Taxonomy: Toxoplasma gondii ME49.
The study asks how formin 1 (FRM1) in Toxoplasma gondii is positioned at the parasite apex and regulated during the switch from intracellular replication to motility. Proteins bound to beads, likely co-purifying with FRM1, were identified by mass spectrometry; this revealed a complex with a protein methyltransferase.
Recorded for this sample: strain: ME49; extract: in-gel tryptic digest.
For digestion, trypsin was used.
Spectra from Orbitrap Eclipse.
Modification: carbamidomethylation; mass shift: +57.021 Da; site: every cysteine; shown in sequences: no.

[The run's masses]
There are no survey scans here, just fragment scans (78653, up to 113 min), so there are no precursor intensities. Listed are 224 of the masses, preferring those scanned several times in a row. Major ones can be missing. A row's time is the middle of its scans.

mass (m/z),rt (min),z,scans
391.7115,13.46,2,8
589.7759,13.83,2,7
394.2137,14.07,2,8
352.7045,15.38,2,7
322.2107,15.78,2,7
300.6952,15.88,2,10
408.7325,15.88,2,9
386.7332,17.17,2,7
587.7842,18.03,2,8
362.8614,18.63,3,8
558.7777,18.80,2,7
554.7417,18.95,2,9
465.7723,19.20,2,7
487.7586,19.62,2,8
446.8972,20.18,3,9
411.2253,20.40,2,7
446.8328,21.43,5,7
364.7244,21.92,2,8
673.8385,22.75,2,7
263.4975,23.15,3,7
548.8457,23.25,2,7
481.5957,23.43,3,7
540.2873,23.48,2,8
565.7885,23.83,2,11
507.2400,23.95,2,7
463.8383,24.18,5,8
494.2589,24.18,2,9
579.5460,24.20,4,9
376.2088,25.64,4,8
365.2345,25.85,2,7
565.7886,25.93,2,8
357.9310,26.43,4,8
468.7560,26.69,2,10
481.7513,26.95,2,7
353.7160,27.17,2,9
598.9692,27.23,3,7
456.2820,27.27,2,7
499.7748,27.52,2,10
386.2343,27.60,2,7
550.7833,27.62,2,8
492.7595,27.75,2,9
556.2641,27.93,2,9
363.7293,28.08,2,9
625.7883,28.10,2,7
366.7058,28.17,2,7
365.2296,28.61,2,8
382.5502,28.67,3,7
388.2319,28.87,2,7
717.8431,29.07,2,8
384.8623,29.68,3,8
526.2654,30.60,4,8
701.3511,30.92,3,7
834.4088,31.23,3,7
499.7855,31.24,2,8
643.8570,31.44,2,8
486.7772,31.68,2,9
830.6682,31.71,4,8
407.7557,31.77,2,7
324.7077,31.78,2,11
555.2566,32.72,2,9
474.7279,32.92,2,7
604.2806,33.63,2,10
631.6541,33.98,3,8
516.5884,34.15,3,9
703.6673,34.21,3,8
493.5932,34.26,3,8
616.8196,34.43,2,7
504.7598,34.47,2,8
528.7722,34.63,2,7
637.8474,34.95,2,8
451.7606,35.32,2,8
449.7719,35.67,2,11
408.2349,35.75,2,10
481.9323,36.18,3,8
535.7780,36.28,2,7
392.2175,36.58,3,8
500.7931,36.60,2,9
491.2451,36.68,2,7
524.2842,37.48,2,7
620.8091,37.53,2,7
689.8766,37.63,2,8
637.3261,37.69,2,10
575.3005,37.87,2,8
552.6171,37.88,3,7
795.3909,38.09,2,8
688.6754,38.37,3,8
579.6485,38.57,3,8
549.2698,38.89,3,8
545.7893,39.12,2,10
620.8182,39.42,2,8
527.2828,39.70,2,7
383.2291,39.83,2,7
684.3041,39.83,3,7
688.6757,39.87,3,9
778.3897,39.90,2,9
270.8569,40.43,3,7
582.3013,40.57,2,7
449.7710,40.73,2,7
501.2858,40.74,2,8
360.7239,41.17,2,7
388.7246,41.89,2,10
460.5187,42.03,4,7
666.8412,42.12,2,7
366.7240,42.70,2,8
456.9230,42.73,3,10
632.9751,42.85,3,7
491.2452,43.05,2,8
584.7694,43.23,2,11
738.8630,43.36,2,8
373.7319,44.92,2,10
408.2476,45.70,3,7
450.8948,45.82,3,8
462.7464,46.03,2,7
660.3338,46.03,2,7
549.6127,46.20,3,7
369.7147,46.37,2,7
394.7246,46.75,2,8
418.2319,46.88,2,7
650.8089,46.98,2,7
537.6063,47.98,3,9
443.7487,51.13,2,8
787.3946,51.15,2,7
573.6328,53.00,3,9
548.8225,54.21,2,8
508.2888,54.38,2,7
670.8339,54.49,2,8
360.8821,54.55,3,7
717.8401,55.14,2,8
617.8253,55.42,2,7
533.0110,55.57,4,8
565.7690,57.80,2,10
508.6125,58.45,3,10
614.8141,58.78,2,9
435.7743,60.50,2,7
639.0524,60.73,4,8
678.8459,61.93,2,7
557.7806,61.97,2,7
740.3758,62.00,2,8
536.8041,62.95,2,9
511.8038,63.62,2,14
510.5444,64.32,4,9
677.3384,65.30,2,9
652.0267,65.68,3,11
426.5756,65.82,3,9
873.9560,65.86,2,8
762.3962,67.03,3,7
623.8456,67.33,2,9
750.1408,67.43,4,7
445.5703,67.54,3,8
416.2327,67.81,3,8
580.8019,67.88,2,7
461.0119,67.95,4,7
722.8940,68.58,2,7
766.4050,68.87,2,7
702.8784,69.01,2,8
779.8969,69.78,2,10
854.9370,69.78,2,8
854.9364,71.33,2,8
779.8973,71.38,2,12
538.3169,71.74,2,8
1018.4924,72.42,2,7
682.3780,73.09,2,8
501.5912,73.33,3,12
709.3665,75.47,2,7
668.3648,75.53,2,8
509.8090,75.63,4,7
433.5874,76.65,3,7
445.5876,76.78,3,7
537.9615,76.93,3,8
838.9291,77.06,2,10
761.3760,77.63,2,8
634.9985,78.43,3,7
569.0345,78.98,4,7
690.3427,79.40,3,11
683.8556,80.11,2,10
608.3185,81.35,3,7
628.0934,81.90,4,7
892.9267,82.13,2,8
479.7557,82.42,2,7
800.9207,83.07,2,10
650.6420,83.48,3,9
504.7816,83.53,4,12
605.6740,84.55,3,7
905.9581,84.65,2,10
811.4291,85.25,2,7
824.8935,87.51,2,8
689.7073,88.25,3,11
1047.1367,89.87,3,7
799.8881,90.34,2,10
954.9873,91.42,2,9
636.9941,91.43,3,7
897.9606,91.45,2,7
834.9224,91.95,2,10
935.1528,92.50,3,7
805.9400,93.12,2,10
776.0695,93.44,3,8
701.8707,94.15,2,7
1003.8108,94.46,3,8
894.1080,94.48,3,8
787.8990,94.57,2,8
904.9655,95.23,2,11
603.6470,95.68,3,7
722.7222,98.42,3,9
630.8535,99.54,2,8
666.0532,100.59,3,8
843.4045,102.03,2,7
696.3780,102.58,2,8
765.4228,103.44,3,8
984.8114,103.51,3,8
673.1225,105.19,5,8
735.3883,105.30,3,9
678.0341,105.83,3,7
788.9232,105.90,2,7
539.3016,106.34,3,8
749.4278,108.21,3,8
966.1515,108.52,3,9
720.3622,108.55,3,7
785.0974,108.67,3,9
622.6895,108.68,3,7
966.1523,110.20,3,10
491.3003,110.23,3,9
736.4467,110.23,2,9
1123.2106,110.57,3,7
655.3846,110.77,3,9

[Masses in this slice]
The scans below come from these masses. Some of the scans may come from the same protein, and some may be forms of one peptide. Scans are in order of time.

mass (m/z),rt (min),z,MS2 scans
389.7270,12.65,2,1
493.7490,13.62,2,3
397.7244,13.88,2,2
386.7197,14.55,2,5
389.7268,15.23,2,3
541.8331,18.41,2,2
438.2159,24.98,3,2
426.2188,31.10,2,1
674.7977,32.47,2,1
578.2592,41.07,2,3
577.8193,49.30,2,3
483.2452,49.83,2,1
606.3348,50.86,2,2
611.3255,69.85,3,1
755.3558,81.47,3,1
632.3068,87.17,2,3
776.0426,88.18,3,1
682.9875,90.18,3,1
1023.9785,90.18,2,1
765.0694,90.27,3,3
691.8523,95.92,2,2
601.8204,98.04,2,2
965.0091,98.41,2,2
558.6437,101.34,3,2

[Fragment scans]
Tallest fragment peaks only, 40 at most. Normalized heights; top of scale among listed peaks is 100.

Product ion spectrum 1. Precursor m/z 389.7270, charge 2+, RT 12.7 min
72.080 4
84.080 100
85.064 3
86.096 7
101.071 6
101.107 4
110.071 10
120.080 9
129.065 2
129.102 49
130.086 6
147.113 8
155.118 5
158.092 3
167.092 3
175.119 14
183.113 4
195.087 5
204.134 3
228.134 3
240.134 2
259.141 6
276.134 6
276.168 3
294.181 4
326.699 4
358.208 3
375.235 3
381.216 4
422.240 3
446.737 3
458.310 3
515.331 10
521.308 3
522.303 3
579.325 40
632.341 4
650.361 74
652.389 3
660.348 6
Proposed peptides:
* KEVGAFK	0.99
From: Immune mapped protein 2 N-terminal domain-containing protein (TGME49_225940, S8F0U5)
Peak identities:
K-NH3 immonium 84.080
y1-H2O 129.102
F immonium 120.080
y1 147.113
y1-NH3 130.086
internal GAF 276.134
a1 101.107
V immonium 72.080
p-NH3^2+ 381.216
y2 294.181
b6 632.341
y5 521.308
y4 422.240
y2-H2O 276.168
internal VGA 228.134
b2-H2O 240.134

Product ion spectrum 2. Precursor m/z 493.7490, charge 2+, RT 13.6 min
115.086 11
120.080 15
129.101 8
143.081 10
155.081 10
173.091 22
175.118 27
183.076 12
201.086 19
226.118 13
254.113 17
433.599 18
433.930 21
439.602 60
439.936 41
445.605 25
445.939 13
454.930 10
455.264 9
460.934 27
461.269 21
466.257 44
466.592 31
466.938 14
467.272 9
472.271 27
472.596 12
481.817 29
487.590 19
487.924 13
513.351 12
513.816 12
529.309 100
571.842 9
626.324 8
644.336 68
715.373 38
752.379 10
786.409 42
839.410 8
Proposed peptides:
* EAAADGPTVR	0.99
From: Immune mapped protein 2 N-terminal domain-containing protein (TGME49_225940, S8F0U5)
Peak identities:
y5 529.309
y6 644.336
y8 786.409
y7 715.373
y1 175.118
a2 173.091
b2 201.086
b3-H2O 254.113
b2-H2O 183.076
y4-NH3 455.264
y6-H2O 626.324

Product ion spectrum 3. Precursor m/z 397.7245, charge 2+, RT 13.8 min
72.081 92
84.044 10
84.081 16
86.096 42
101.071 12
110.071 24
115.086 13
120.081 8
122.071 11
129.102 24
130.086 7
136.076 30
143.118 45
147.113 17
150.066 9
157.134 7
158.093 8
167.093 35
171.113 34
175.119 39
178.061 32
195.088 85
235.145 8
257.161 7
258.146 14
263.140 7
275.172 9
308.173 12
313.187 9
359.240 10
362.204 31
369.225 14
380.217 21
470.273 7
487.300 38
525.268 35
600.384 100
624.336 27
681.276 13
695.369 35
Proposed peptides:
* VAVYSQK	0.99
From: Immune mapped protein 2 N-terminal domain-containing protein (TGME49_225940, S8F0U5)
Peak identities:
V immonium 72.081
a2 143.118
y6 695.369
y4 525.268
b2 171.113
y3 362.204
Y immonium 136.076
y5 624.336
y1-H2O 129.102
y1 147.113
K-NH3 immonium 84.081
y2-NH3 258.146
Q immonium 101.071
Q-NH3 immonium 84.044
y2 275.172
y1-NH3 130.086
y4^2+ 263.140
y2-H2O 257.161
Probable second peptide in the scan: GHLQALR, charge 2, m/z 397.74; its peaks: y1 175.119, b2 195.088, b3 308.173, y3 359.240, y4 487.300, y5 600.384

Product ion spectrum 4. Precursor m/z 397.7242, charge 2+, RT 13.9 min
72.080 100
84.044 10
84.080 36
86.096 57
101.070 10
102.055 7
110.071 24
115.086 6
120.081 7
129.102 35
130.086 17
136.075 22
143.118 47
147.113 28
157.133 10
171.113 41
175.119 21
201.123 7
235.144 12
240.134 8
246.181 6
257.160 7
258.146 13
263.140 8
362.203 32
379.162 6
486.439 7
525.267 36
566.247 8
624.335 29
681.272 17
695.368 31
The same precursor as scan 3 and at about the same time. Recurring here: scan 3's b2, y1, y3, y4, y4^2+, y5 and y6.
Proposed peptides:
* VAVYSQK	0.99
From: Immune mapped protein 2 N-terminal domain-containing protein (TGME49_225940, S8F0U5)
Peak identities:
V immonium 72.080
a2 143.118
b2 171.113
y4 525.267
K-NH3 immonium 84.080
y1-H2O 129.102
y3 362.203
y6 695.368
y5 624.335
y1 147.113
Y immonium 136.075
y1-NH3 130.086
y2-NH3 258.146
Q immonium 101.070
Q-NH3 immonium 84.044
y4^2+ 263.140
y2-H2O 257.160
internal YSQ 379.162

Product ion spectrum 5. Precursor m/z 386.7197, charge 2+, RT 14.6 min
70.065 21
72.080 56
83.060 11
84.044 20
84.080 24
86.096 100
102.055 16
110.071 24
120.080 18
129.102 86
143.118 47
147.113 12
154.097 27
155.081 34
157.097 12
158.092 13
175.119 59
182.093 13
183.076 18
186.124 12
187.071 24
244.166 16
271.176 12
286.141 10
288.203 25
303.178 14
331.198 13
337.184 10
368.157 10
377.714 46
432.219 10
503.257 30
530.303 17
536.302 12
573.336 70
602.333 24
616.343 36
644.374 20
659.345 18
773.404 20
Proposed peptides:
* GVLAEQR	0.85
* QAGEVLR	0.05
The evidence is split between these peptides.
From: Fatty acyl-CoA desaturase, putative (TGME49_238950, S8F4W5)
Peak identities (first sequence):
L/I immonium 86.096
a2 129.102
y1 175.119
V immonium 72.080
p-H2O^2+ 377.714
y5 616.343
y4 503.257
E-H2O immonium 84.044
E immonium 102.055
y2 303.178
y1-NH3 158.092
b2 157.097
y3 432.219

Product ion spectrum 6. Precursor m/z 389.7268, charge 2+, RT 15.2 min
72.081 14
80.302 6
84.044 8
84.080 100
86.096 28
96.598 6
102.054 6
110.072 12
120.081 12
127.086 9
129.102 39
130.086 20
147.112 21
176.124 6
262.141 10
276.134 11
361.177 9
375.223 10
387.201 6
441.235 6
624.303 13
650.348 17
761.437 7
Proposed peptides:
* KEVGAFK	0.90
From: Immune mapped protein 2 N-terminal domain-containing protein (TGME49_225940, S8F0U5)
Peak identities:
K-NH3 immonium 84.080
y1-H2O 129.102
y1 147.112
y1-NH3 130.086
y6 650.348
V immonium 72.081
F immonium 120.081
internal GAF 276.134
E-H2O immonium 84.044
E immonium 102.054

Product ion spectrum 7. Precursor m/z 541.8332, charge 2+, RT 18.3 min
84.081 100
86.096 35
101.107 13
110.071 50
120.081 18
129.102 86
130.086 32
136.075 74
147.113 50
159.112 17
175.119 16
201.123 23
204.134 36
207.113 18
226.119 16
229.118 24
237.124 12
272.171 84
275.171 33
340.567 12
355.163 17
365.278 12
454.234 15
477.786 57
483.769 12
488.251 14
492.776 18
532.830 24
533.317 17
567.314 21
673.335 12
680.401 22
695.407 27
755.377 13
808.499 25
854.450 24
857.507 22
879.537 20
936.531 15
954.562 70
Proposed peptides:
* KPQEVLIAGK	0.99
From: Fatty acyl-CoA desaturase, putative (TGME49_238950, S8F4W5)
Peak identities:
K-NH3 immonium 84.081
y1-H2O 129.102
y9 954.562
y9^2+ 477.786
y1 147.113
y2 204.134
L/I immonium 86.096
y3 275.171
y1-NH3 130.086
b6 695.407
b7 808.499
p-H2O^2+ 532.830
y8 857.507
internal PQEVLI 680.401
internal PQEVL 567.314
b8 879.537
p-NH3^2+ 533.317
internal PQE 355.163
a1 101.107

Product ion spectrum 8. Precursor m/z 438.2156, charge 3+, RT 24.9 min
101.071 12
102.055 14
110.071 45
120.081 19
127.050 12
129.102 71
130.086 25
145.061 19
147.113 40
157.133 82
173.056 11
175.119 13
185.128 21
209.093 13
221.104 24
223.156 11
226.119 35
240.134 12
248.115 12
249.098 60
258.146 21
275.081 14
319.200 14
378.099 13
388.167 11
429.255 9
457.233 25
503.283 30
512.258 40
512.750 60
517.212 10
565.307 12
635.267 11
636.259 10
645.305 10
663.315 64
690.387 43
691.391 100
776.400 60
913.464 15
Proposed peptides:
* DGVQHICGGLEK	0.99
From: Immune mapped protein 2 N-terminal domain-containing protein (TGME49_225940, S8F0U5)
Peak identities:
y1-H2O 129.102
y6 663.315
y7 776.400
y9-NH3^2+ 512.750
H immonium 110.071
y1 147.113
y9-H2O^2+ 512.258
y5 503.283
y1-NH3 130.086
y8^2+ 457.233
y2-H2O 258.146
a2 145.061
y8 913.464
internal CGG 275.081
E immonium 102.055
Q immonium 101.071
internal ICGG 388.167
b2 173.056
y6-H2O 645.305

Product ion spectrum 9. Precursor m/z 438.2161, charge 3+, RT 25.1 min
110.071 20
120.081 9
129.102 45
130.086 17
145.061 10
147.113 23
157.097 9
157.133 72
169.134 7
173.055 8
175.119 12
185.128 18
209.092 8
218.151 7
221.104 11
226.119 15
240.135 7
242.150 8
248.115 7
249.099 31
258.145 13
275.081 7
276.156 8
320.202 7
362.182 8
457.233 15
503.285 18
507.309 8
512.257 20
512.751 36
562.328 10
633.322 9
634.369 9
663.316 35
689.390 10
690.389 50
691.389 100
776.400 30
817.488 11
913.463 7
The same precursor as scan 8 and at about the same time. Shared peaks include scan 8's b2, y1, y5, y6, y7, y8 and y8^2+.
Proposed peptides:
* DGVQHICGGLEK	0.99
From: Immune mapped protein 2 N-terminal domain-containing protein (TGME49_225940, S8F0U5)
Peak identities:
y1-H2O 129.102
y9-NH3^2+ 512.751
y6 663.316
y7 776.400
y1 147.113
y9-H2O^2+ 512.257
H immonium 110.071
y5 503.285
y1-NH3 130.086
y8^2+ 457.233
y2-H2O 258.145
a2 145.061
b2 173.055
y2 276.156
internal CGG 275.081
y8 913.463

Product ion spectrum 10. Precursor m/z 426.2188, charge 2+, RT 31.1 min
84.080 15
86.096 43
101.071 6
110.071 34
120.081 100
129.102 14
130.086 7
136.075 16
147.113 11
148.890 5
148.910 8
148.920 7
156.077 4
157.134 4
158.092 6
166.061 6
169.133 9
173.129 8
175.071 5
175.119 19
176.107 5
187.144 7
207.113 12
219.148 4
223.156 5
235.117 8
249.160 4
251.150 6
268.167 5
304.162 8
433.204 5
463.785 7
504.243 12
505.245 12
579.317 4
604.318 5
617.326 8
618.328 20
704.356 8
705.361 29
Proposed peptides:
* FSLAEER	0.99
From: Ubiquitin carboxyl-terminal hydrolase (TGME49_311090, A0A125YG10)
Peak identities:
F immonium 120.081
L/I immonium 86.096
y1 175.119
a2 207.113
y4 504.243
y5 617.326
y2 304.162
y6 704.356
y1-NH3 158.092
y3 433.204

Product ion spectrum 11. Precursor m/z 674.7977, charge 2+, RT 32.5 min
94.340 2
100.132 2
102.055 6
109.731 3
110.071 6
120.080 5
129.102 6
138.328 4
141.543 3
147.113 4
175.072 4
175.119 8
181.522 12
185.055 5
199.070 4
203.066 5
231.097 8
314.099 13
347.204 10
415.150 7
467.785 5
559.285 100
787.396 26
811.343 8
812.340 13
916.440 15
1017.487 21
Proposed peptides:
* DSETELDPDATR	0.99
From: Fatty acyl-CoA desaturase, putative (TGME49_238950, S8F4W5)
Peak identities:
y5 559.285
y7 787.396
y9 1017.487
y8 916.440
b3-H2O 314.099
y3 347.204
y1 175.119
internal ET 231.097
b4-H2O 415.150
E immonium 102.055
b2-H2O 185.055
b2 203.066
a2 175.072

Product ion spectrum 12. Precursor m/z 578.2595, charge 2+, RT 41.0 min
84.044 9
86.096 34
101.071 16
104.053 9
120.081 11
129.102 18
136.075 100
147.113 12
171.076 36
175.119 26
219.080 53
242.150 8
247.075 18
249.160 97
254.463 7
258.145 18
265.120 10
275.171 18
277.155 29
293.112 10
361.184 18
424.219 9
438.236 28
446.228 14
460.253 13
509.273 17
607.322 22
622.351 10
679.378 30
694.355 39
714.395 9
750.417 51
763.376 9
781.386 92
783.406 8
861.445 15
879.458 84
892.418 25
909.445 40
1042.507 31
Proposed peptides:
* DMQSSFVADR	0.99
From: Immune mapped protein 2 N-terminal domain-containing protein (TGME49_225940, S8F0U5)
Peak identities:
y7 781.386
a2 219.080
y8 909.445
y6 694.355
y1 175.119
y8-NH3 892.418
y5 607.322
b2 247.075
y3 361.184
Q immonium 101.071
y4 460.253
F immonium 120.081
Q-NH3 immonium 84.044
y7-H2O 763.376
M immonium 104.053

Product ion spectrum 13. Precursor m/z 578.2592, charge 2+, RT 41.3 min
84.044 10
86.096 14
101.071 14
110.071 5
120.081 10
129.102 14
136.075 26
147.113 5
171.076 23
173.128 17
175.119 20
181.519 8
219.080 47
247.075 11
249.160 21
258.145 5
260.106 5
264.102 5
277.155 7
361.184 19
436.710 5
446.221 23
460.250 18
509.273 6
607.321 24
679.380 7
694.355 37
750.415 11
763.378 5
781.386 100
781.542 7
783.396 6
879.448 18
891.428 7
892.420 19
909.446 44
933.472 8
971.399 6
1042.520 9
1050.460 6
The same precursor as scan 12 and at about the same time. The peaks in common include that scan's b2, y1, y3, y4, y5, y6, y7 and y8.
Proposed peptides:
* DMQSSFVADR	0.99
From: Immune mapped protein 2 N-terminal domain-containing protein (TGME49_225940, S8F0U5)
Peak identities:
y7 781.386
a2 219.080
y8 909.446
y6 694.355
y5 607.321
y8-H2O^2+ 446.221
y1 175.119
y3 361.184
y8-NH3 892.420
y4 460.250
Q immonium 101.071
b2 247.075
Q-NH3 immonium 84.044
F immonium 120.081
y8-H2O 891.428
internal MQ 260.106
y7-H2O 763.378

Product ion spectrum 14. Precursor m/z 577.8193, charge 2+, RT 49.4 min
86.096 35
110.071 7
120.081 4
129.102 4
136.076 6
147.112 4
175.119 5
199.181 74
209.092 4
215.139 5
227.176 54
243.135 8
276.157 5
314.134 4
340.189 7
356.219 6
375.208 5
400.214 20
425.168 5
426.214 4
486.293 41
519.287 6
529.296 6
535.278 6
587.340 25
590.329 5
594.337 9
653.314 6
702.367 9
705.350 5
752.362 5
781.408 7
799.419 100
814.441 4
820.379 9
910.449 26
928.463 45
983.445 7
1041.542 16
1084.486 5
Proposed peptides:
* ILEPDTPLEK	0.99
From: Immune mapped protein 2 N-terminal domain-containing protein (TGME49_225940, S8F0U5)
Peak identities:
y7 799.419
a2 199.181
b2 227.176
y8 928.463
y4 486.293
L/I immonium 86.096
y8-H2O 910.449
y5 587.340
y7^2+ 400.214
y9 1041.542
y6 702.367
internal LE 243.135
y7-H2O 781.408
internal LEP 340.189
internal PDTPLE 653.314
b3 356.219
y2 276.157
internal LE-CO 215.139
internal PDT 314.134
y1 147.112
y1-H2O 129.102
Probable second peptide in the scan: HFLHLTYDDATAATR, charge 3, m/z 577.95; its peaks: y1 175.119, y5 519.287, b4 535.278, y6 590.329, y7 705.350, y8 820.379, y9 983.445, y10 1084.486

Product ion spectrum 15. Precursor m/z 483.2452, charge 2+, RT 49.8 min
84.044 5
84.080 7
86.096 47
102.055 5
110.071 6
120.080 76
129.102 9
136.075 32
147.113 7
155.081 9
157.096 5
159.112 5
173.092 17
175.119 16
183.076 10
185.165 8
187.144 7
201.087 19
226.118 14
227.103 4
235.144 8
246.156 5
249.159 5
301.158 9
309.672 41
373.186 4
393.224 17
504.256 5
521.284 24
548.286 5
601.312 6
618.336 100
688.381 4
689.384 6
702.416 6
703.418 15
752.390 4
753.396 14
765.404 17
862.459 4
Proposed peptides:
* EAFPQFAR	0.99
From: Ubiquitin carboxyl-terminal hydrolase (TGME49_311090, A0A125YG10)
Peak identities:
y5 618.336
F immonium 120.080
y5^2+ 309.672
y4 521.284
b2 201.087
y3 393.224
y6 765.404
a2 173.092
y1 175.119
internal PQ 226.118
b2-H2O 183.076
y5-NH3^2+ 301.158
y5-NH3 601.312
E-H2O immonium 84.044
y4-NH3 504.256
a1 102.055
y2 246.156
internal FPQ 373.186

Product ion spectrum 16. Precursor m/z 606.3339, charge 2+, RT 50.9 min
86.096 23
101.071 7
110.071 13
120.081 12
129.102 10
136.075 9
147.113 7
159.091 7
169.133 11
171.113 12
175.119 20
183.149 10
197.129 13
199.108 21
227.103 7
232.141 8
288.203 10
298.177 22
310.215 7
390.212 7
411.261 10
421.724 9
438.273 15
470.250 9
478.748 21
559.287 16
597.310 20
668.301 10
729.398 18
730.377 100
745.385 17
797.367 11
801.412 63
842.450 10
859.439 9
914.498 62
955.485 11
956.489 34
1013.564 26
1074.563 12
Proposed peptides:
* TPVLAPSEELR	0.99
From: Fatty acyl-CoA desaturase, putative (TGME49_238950, S8F4W5)
Peak identities:
y6 730.377
y7 801.412
y8 914.498
y9 1013.564
L/I immonium 86.096
b3 298.177
b2 199.108
y1 175.119
internal PV 197.129
a2 171.113
internal PV-CO 169.133
b4 411.261
y2 288.203
internal PVL 310.215

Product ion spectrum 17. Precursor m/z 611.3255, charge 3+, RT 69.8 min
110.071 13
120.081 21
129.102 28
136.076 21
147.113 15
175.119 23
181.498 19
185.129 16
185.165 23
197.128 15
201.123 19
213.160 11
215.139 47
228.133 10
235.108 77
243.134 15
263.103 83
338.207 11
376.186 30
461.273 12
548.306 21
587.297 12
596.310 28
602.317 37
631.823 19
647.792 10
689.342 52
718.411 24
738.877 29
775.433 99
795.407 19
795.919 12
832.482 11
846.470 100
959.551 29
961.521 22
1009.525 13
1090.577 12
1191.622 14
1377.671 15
Proposed peptides:
* EILVDATEEEVKTVEK	0.99
From: Ubiquitin carboxyl-terminal hydrolase (TGME49_311090, A0A125YG10)
Peak identities:
y12^2+ 689.342
a2 215.139
y13^2+ 738.877
y1-H2O 129.102
y10^2+ 596.310
y8 961.521
y14^2+ 795.407
y11^2+ 631.823
b2 243.134
y1 147.113
y12 1377.671
y10 1191.622
y10-H2O^2+ 587.297
y9 1090.577
y7 832.482
b3-H2O 338.207
Probable second peptide in the scan: DFLAGGISAGVSK, charge 2, m/z 611.33; its peaks: b2 263.103, b3 376.186, y5 461.273, y6 548.306, y8 718.411, y9 775.433, y10 846.470, y11 959.551

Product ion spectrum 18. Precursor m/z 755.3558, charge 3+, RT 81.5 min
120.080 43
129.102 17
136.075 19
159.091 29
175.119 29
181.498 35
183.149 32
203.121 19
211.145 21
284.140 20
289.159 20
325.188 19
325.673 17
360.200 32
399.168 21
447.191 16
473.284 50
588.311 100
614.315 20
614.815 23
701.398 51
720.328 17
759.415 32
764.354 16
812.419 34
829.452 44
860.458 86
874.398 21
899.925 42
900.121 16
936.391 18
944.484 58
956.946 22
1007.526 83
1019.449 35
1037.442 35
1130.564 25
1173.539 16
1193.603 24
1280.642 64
Proposed peptides:
* FDDDKVSETPWDQIDLAGGR	0.99
From: Ubiquitin carboxyl-terminal hydrolase (TGME49_311090, A0A125YG10)
Peak identities:
y6 588.311
y9 944.484
y7 701.398
y5 473.284
y8 829.452
F immonium 120.080
b9 1037.442
b9-H2O 1019.449
y8-NH3 812.419
y4 360.200
y1 175.119
W immonium 159.091
y10 1130.564
y11^2+ iso1 614.815
internal PWD 399.168
internal PW 284.140
y3 289.159
y11^2+ 614.315
b8 936.391
b6 720.328
y14-NH3^2+ 764.354

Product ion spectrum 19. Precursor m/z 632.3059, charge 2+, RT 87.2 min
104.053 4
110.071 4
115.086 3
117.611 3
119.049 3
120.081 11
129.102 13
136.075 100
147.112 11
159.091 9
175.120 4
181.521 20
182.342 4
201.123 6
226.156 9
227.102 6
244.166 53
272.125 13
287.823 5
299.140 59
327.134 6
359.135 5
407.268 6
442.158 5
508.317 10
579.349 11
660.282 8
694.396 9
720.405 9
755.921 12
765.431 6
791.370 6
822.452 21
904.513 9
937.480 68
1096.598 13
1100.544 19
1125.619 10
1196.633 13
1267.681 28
Proposed peptides:
* YYDGWATFLK	0.99
From: Immune mapped protein 2 N-terminal domain-containing protein (TGME49_225940, S8F0U5)
Peak identities:
Y immonium 136.075
y8 937.480
a2 299.140
y7 822.452
y9 1100.544
y1-H2O 129.102
y1 147.112
y5 579.349
F immonium 120.081
y4 508.317
W immonium 159.091
b2 327.134
y6 765.431
y3 407.268
b3 442.158
internal DGW 359.135

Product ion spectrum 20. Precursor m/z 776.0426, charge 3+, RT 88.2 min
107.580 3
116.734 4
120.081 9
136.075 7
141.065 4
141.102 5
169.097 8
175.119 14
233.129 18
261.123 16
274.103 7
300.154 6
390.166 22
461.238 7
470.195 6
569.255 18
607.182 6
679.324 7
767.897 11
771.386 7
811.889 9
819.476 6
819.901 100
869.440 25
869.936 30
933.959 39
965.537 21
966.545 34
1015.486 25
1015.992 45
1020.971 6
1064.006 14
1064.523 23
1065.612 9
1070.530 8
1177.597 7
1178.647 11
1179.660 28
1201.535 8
Proposed peptides:
* AGAPYEVPAIRPCLFDSCFR	0.99
From: Fatty acyl-CoA desaturase, putative (TGME49_238950, S8F4W5)
Peak identities:
y13^2+ 819.901
y16^2+ iso1 1015.992
y15^2+ 933.959
y14^2+ iso1 869.936
y16^2+ 1015.486
y14^2+ 869.440
internal PYE 390.166
internal PY-CO 233.129
y4 569.255
internal PY 261.123
y1 175.119
y17^2+ 1064.006
F immonium 120.081
internal AP 169.097
y9 1201.535
y10^2+ 679.324
y12^2+ 771.386
Y immonium 136.075
internal AP-CO 141.102

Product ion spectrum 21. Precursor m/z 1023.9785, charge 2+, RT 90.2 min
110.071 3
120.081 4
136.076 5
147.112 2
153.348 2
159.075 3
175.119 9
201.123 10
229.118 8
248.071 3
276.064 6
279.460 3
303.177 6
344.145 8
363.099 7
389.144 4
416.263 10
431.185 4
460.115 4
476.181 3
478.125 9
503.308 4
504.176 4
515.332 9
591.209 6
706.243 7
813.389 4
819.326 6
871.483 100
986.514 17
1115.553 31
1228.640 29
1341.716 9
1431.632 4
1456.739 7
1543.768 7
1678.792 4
Proposed peptides:
* DIDCSDLLEDPCVVIQR	0.99
From: Fatty acyl-CoA desaturase, putative (TGME49_238950, S8F4W5)
Peak identities:
y7 871.483
y9 1115.553
y10 1228.640
y8 986.514
a2 201.123
y3 416.263
internal DCSD 478.125
y11 1341.716
y1 175.119
y4 515.332
b3 344.145
b2 229.118
internal DCS 363.099
y12 1456.739
y13 1543.768
b6 706.243
y2 303.177
internal DC 276.064
b5 591.209
b7 819.326
b4 504.176
a4 476.181
internal CS 248.071

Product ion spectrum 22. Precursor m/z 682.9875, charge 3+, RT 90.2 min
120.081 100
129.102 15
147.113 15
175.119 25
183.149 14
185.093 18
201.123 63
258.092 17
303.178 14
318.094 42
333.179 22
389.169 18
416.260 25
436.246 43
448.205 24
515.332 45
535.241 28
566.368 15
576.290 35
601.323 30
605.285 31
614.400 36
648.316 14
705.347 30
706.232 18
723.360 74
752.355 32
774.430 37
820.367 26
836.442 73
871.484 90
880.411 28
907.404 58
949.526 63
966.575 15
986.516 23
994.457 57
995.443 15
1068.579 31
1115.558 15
The same neutral mass as scan 21, at another charge and at about the same time. Recurring here: scan 21's b6, y1, y2, y3, y4, y7, y8 and y9.
Proposed peptides:
* DIDCSDLLEDPCVVIQR	0.99
From: Fatty acyl-CoA desaturase, putative (TGME49_238950, S8F4W5)
Peak identities:
y7 871.484
a2 201.123
y4 515.332
y7^2+ 436.246
y6 774.430
y5 614.400
y1 175.119
y3 416.260
y8 986.516
b6 706.232
y9 1115.558
y2 303.178

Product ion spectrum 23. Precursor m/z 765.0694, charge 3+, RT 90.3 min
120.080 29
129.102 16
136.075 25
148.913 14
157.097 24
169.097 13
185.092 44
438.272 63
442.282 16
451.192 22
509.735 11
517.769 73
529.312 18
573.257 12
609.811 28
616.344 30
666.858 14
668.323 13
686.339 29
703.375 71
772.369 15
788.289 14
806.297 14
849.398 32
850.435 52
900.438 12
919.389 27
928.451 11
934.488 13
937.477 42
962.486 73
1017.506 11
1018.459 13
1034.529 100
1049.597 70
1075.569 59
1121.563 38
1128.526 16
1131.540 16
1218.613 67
Proposed peptides:
* VDDDKLYLLPSPSFSSSPLGR	0.90
From: non-specific serine/threonine protein kinase (TGME49_229630, S8F350)
Peak identities:
y10 1034.529
b8 962.486
y10^2+ 517.769
y7 703.375
y12 1218.613
b9 1075.569
internal PS 185.092
y9 937.477
y11 1121.563
b7 849.398
y6 616.344
b6 686.339
F immonium 120.080
y12^2+ 609.811
Y immonium 136.075
internal PS-CO 157.097
y5 529.312
y4 442.282
a8 934.488
b6-H2O 668.323
b5 573.257
y10-NH3 1017.506

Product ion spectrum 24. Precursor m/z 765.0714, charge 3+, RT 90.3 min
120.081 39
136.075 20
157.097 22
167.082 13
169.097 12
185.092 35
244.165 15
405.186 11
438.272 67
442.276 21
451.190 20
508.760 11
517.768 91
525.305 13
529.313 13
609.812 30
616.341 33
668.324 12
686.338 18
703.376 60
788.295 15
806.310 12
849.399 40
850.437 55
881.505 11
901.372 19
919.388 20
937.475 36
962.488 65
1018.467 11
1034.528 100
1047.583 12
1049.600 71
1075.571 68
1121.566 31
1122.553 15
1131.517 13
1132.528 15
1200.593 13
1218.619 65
Proposed peptides:
* QM(ox)DAADGTLVLLPATTLQPPPK	0.90
From: Immune mapped protein 2 N-terminal domain-containing protein (TGME49_225940, S8F0U5)
Peak identities:
y10 1049.600
y4 438.272
b9 919.388
b9-H2O 901.372
b11 iso1 1132.528
y2 244.165
b8-H2O 788.295
y10^2+ 525.305
b11 1131.517
b8 806.310
b10 1018.467
y8 881.505
Probable second peptide in the scan: VDDDKLYLLPSPSFSSSPLGR, charge 3, m/z 765.07; its peaks: y4 442.276, y5 529.313, y6 616.341, b6 686.338, y7 703.376, b7 849.399, y9 937.475, b8 962.488, y10 1034.528, b9 1075.571, y11 1121.566, y12 1218.619

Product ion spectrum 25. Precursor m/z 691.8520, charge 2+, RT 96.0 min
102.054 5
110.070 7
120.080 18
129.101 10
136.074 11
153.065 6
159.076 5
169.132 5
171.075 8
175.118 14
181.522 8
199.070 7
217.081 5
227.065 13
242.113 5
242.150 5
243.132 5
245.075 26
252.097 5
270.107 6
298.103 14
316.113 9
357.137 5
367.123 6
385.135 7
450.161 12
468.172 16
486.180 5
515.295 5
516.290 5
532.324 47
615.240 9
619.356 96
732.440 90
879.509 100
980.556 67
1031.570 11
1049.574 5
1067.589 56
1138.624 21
Proposed peptides:
* EDASTFLSPLFR	0.99
From: Fatty acyl-CoA desaturase, putative (TGME49_238950, S8F4W5)
Peak identities:
y7 879.509
y5 619.356
y6 732.440
y8 980.556
y9 1067.589
y4 532.324
b2 245.075
y10 1138.624
F immonium 120.080
b3-H2O 298.103
y1 175.118
b2-H2O 227.065
b3 316.113
b4-H2O 385.135
internal AS 159.076
y4-NH3 515.295
a2 217.081
b5-H2O 486.180
y9-H2O 1049.574
a1 102.054

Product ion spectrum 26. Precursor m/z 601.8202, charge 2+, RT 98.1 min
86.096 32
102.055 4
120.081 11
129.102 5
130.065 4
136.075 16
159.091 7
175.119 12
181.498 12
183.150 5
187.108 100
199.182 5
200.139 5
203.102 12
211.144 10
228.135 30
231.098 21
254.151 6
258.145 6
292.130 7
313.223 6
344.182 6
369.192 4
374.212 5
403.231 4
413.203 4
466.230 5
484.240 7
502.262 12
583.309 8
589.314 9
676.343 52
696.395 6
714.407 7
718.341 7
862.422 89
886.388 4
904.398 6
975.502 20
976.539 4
Proposed peptides:
* GGLLWSWIDR	0.99
From: Fatty acyl-CoA desaturase, putative (TGME49_238950, S8F4W5)
Peak identities:
y6 862.422
y5 676.343
L/I immonium 86.096
b3 228.135
y7 975.502
y1 175.119
y4 589.314
W immonium 159.091
a3 200.139
y3 403.231

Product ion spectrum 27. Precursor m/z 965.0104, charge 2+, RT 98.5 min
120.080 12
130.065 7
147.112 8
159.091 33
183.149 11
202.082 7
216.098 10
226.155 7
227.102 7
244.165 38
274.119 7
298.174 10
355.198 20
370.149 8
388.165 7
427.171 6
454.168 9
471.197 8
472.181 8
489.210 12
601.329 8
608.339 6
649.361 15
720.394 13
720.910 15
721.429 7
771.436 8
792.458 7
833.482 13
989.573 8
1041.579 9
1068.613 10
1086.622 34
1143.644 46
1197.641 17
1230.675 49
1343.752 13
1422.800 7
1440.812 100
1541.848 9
Proposed peptides:
* WSNTPLSGPGVLAYIEPK	0.99
From: Immune mapped protein 2 N-terminal domain-containing protein (TGME49_225940, S8F0U5)
Peak identities:
y14 1440.812
y12 1230.675
y11 1143.644
y2 244.165
y10 1086.622
W immonium 159.091
y3-H2O 355.198
y14^2+ 720.910
y5 649.361
y6 720.394
y13 1343.752
y7 833.482
b4 489.210
internal PLS 298.174
y10-H2O 1068.613
internal NT 216.098
y15 1541.848
b3-H2O 370.149
y1 147.112
b4-H2O 471.197
b4-NH3 472.181
y15^2+ 771.436
y9 989.573
y2-H2O 226.155
internal EP 227.102
b3 388.165
b2 274.119
internal SN 202.082
y14-H2O 1422.800

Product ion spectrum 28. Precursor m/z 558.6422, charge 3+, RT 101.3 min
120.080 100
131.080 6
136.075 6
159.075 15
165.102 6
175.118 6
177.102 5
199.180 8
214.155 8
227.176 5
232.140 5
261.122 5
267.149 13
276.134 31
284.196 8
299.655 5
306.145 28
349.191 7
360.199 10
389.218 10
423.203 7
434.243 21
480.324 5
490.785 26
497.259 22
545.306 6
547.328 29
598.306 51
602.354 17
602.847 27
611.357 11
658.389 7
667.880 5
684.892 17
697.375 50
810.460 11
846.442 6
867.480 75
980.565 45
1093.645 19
Proposed peptides:
* TGFFQLLGIVTHQGR	0.99
From: Ubiquitin carboxyl-terminal hydrolase (TGME49_311090, A0A125YG10)
Peak identities:
F immonium 120.080
y8 867.480
y5 598.306
y6 697.375
y9 980.565
internal FQ 276.134
y10^2+ 547.328
b3 306.145
y11-NH3^2+ 602.847
y9^2+ 490.785
y4 497.259
y8^2+ 434.243
y10 1093.645
y12^2+ 684.892
y11-H2O^2+ 602.354
b2 159.075
y11^2+ 611.357
y7 810.460
internal FQL 389.218
y3 360.199
internal LLG 284.196
internal LL-CO 199.180
y6^2+ 349.191
internal FFQ 423.203
a2 131.080
y1 175.118
y5^2+ 299.655
y2 232.140
internal LL 227.176

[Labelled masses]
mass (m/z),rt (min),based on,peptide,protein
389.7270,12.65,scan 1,KEVGAFK,Immune mapped protein 2 N-terminal domain-containing protein (S8F0U5)
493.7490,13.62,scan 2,EAAADGPTVR,Immune mapped protein 2 N-terminal domain-containing protein (S8F0U5)
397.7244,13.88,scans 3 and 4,VAVYSQK,Immune mapped protein 2 N-terminal domain-containing protein (S8F0U5)
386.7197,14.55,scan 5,GVLAEQR,"Fatty acyl-CoA desaturase, putative (S8F4W5)"
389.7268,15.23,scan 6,KEVGAFK,Immune mapped protein 2 N-terminal domain-containing protein (S8F0U5)
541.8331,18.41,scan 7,KPQEVLIAGK,"Fatty acyl-CoA desaturase, putative (S8F4W5)"
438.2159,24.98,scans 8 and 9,DGVQHICGGLEK,Immune mapped protein 2 N-terminal domain-containing protein (S8F0U5)
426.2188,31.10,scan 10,FSLAEER,Ubiquitin carboxyl-terminal hydrolase (A0A125YG10)
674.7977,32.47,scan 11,DSETELDPDATR,"Fatty acyl-CoA desaturase, putative (S8F4W5)"
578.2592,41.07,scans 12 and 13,DMQSSFVADR,Immune mapped protein 2 N-terminal domain-containing protein (S8F0U5)
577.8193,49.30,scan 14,ILEPDTPLEK,Immune mapped protein 2 N-terminal domain-containing protein (S8F0U5)
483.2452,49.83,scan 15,EAFPQFAR,Ubiquitin carboxyl-terminal hydrolase (A0A125YG10)
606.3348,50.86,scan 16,TPVLAPSEELR,"Fatty acyl-CoA desaturase, putative (S8F4W5)"
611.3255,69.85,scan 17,EILVDATEEEVKTVEK,Ubiquitin carboxyl-terminal hydrolase (A0A125YG10)
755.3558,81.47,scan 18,FDDDKVSETPWDQIDLAGGR,Ubiquitin carboxyl-terminal hydrolase (A0A125YG10)
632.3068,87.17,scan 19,YYDGWATFLK,Immune mapped protein 2 N-terminal domain-containing protein (S8F0U5)
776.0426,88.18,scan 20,AGAPYEVPAIRPCLFDSCFR,"Fatty acyl-CoA desaturase, putative (S8F4W5)"
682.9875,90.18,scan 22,DIDCSDLLEDPCVVIQR,"Fatty acyl-CoA desaturase, putative (S8F4W5)"
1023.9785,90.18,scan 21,DIDCSDLLEDPCVVIQR,"Fatty acyl-CoA desaturase, putative (S8F4W5)"
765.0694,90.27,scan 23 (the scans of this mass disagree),VDDDKLYLLPSPSFSSSPLGR,non-specific serine/threonine protein kinase (S8F350)
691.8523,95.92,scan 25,EDASTFLSPLFR,"Fatty acyl-CoA desaturase, putative (S8F4W5)"
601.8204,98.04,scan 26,GGLLWSWIDR,"Fatty acyl-CoA desaturase, putative (S8F4W5)"
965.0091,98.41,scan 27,WSNTPLSGPGVLAYIEPK,Immune mapped protein 2 N-terminal domain-containing protein (S8F0U5)
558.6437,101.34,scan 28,TGFFQLLGIVTHQGR,Ubiquitin carboxyl-terminal hydrolase (A0A125YG10)

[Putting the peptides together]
- Scans 1, 2, 3, 4, 6, 8, 9, 12, 13, 14, 19, 24 and 27: 9 peptides of Immune mapped protein 2 N-terminal domain-containing protein (TGME49_225940, S8F0U5). These scans cover residues 83-92, 165-189, 194-215, 218-249, 252-258 and 262-271 of its 315 residues.
- Scans 5, 7, 11, 16, 20, 21, 22, 25 and 26: 8 peptides of Fatty acyl-CoA desaturase, putative (TGME49_238950, S8F4W5). These scans cover residues 127-138, 247-253, 489-515, 802-821, 924-933, 976-987 and 1019-1029 of its 1042 residues.
- Scans 10, 15, 17, 18 and 28: 5 peptides of Ubiquitin carboxyl-terminal hydrolase (TGME49_311090, A0A125YG10). These scans cover residues 199-206, 318-324, 464-478, 537-556 and 569-584 of its 607 residues.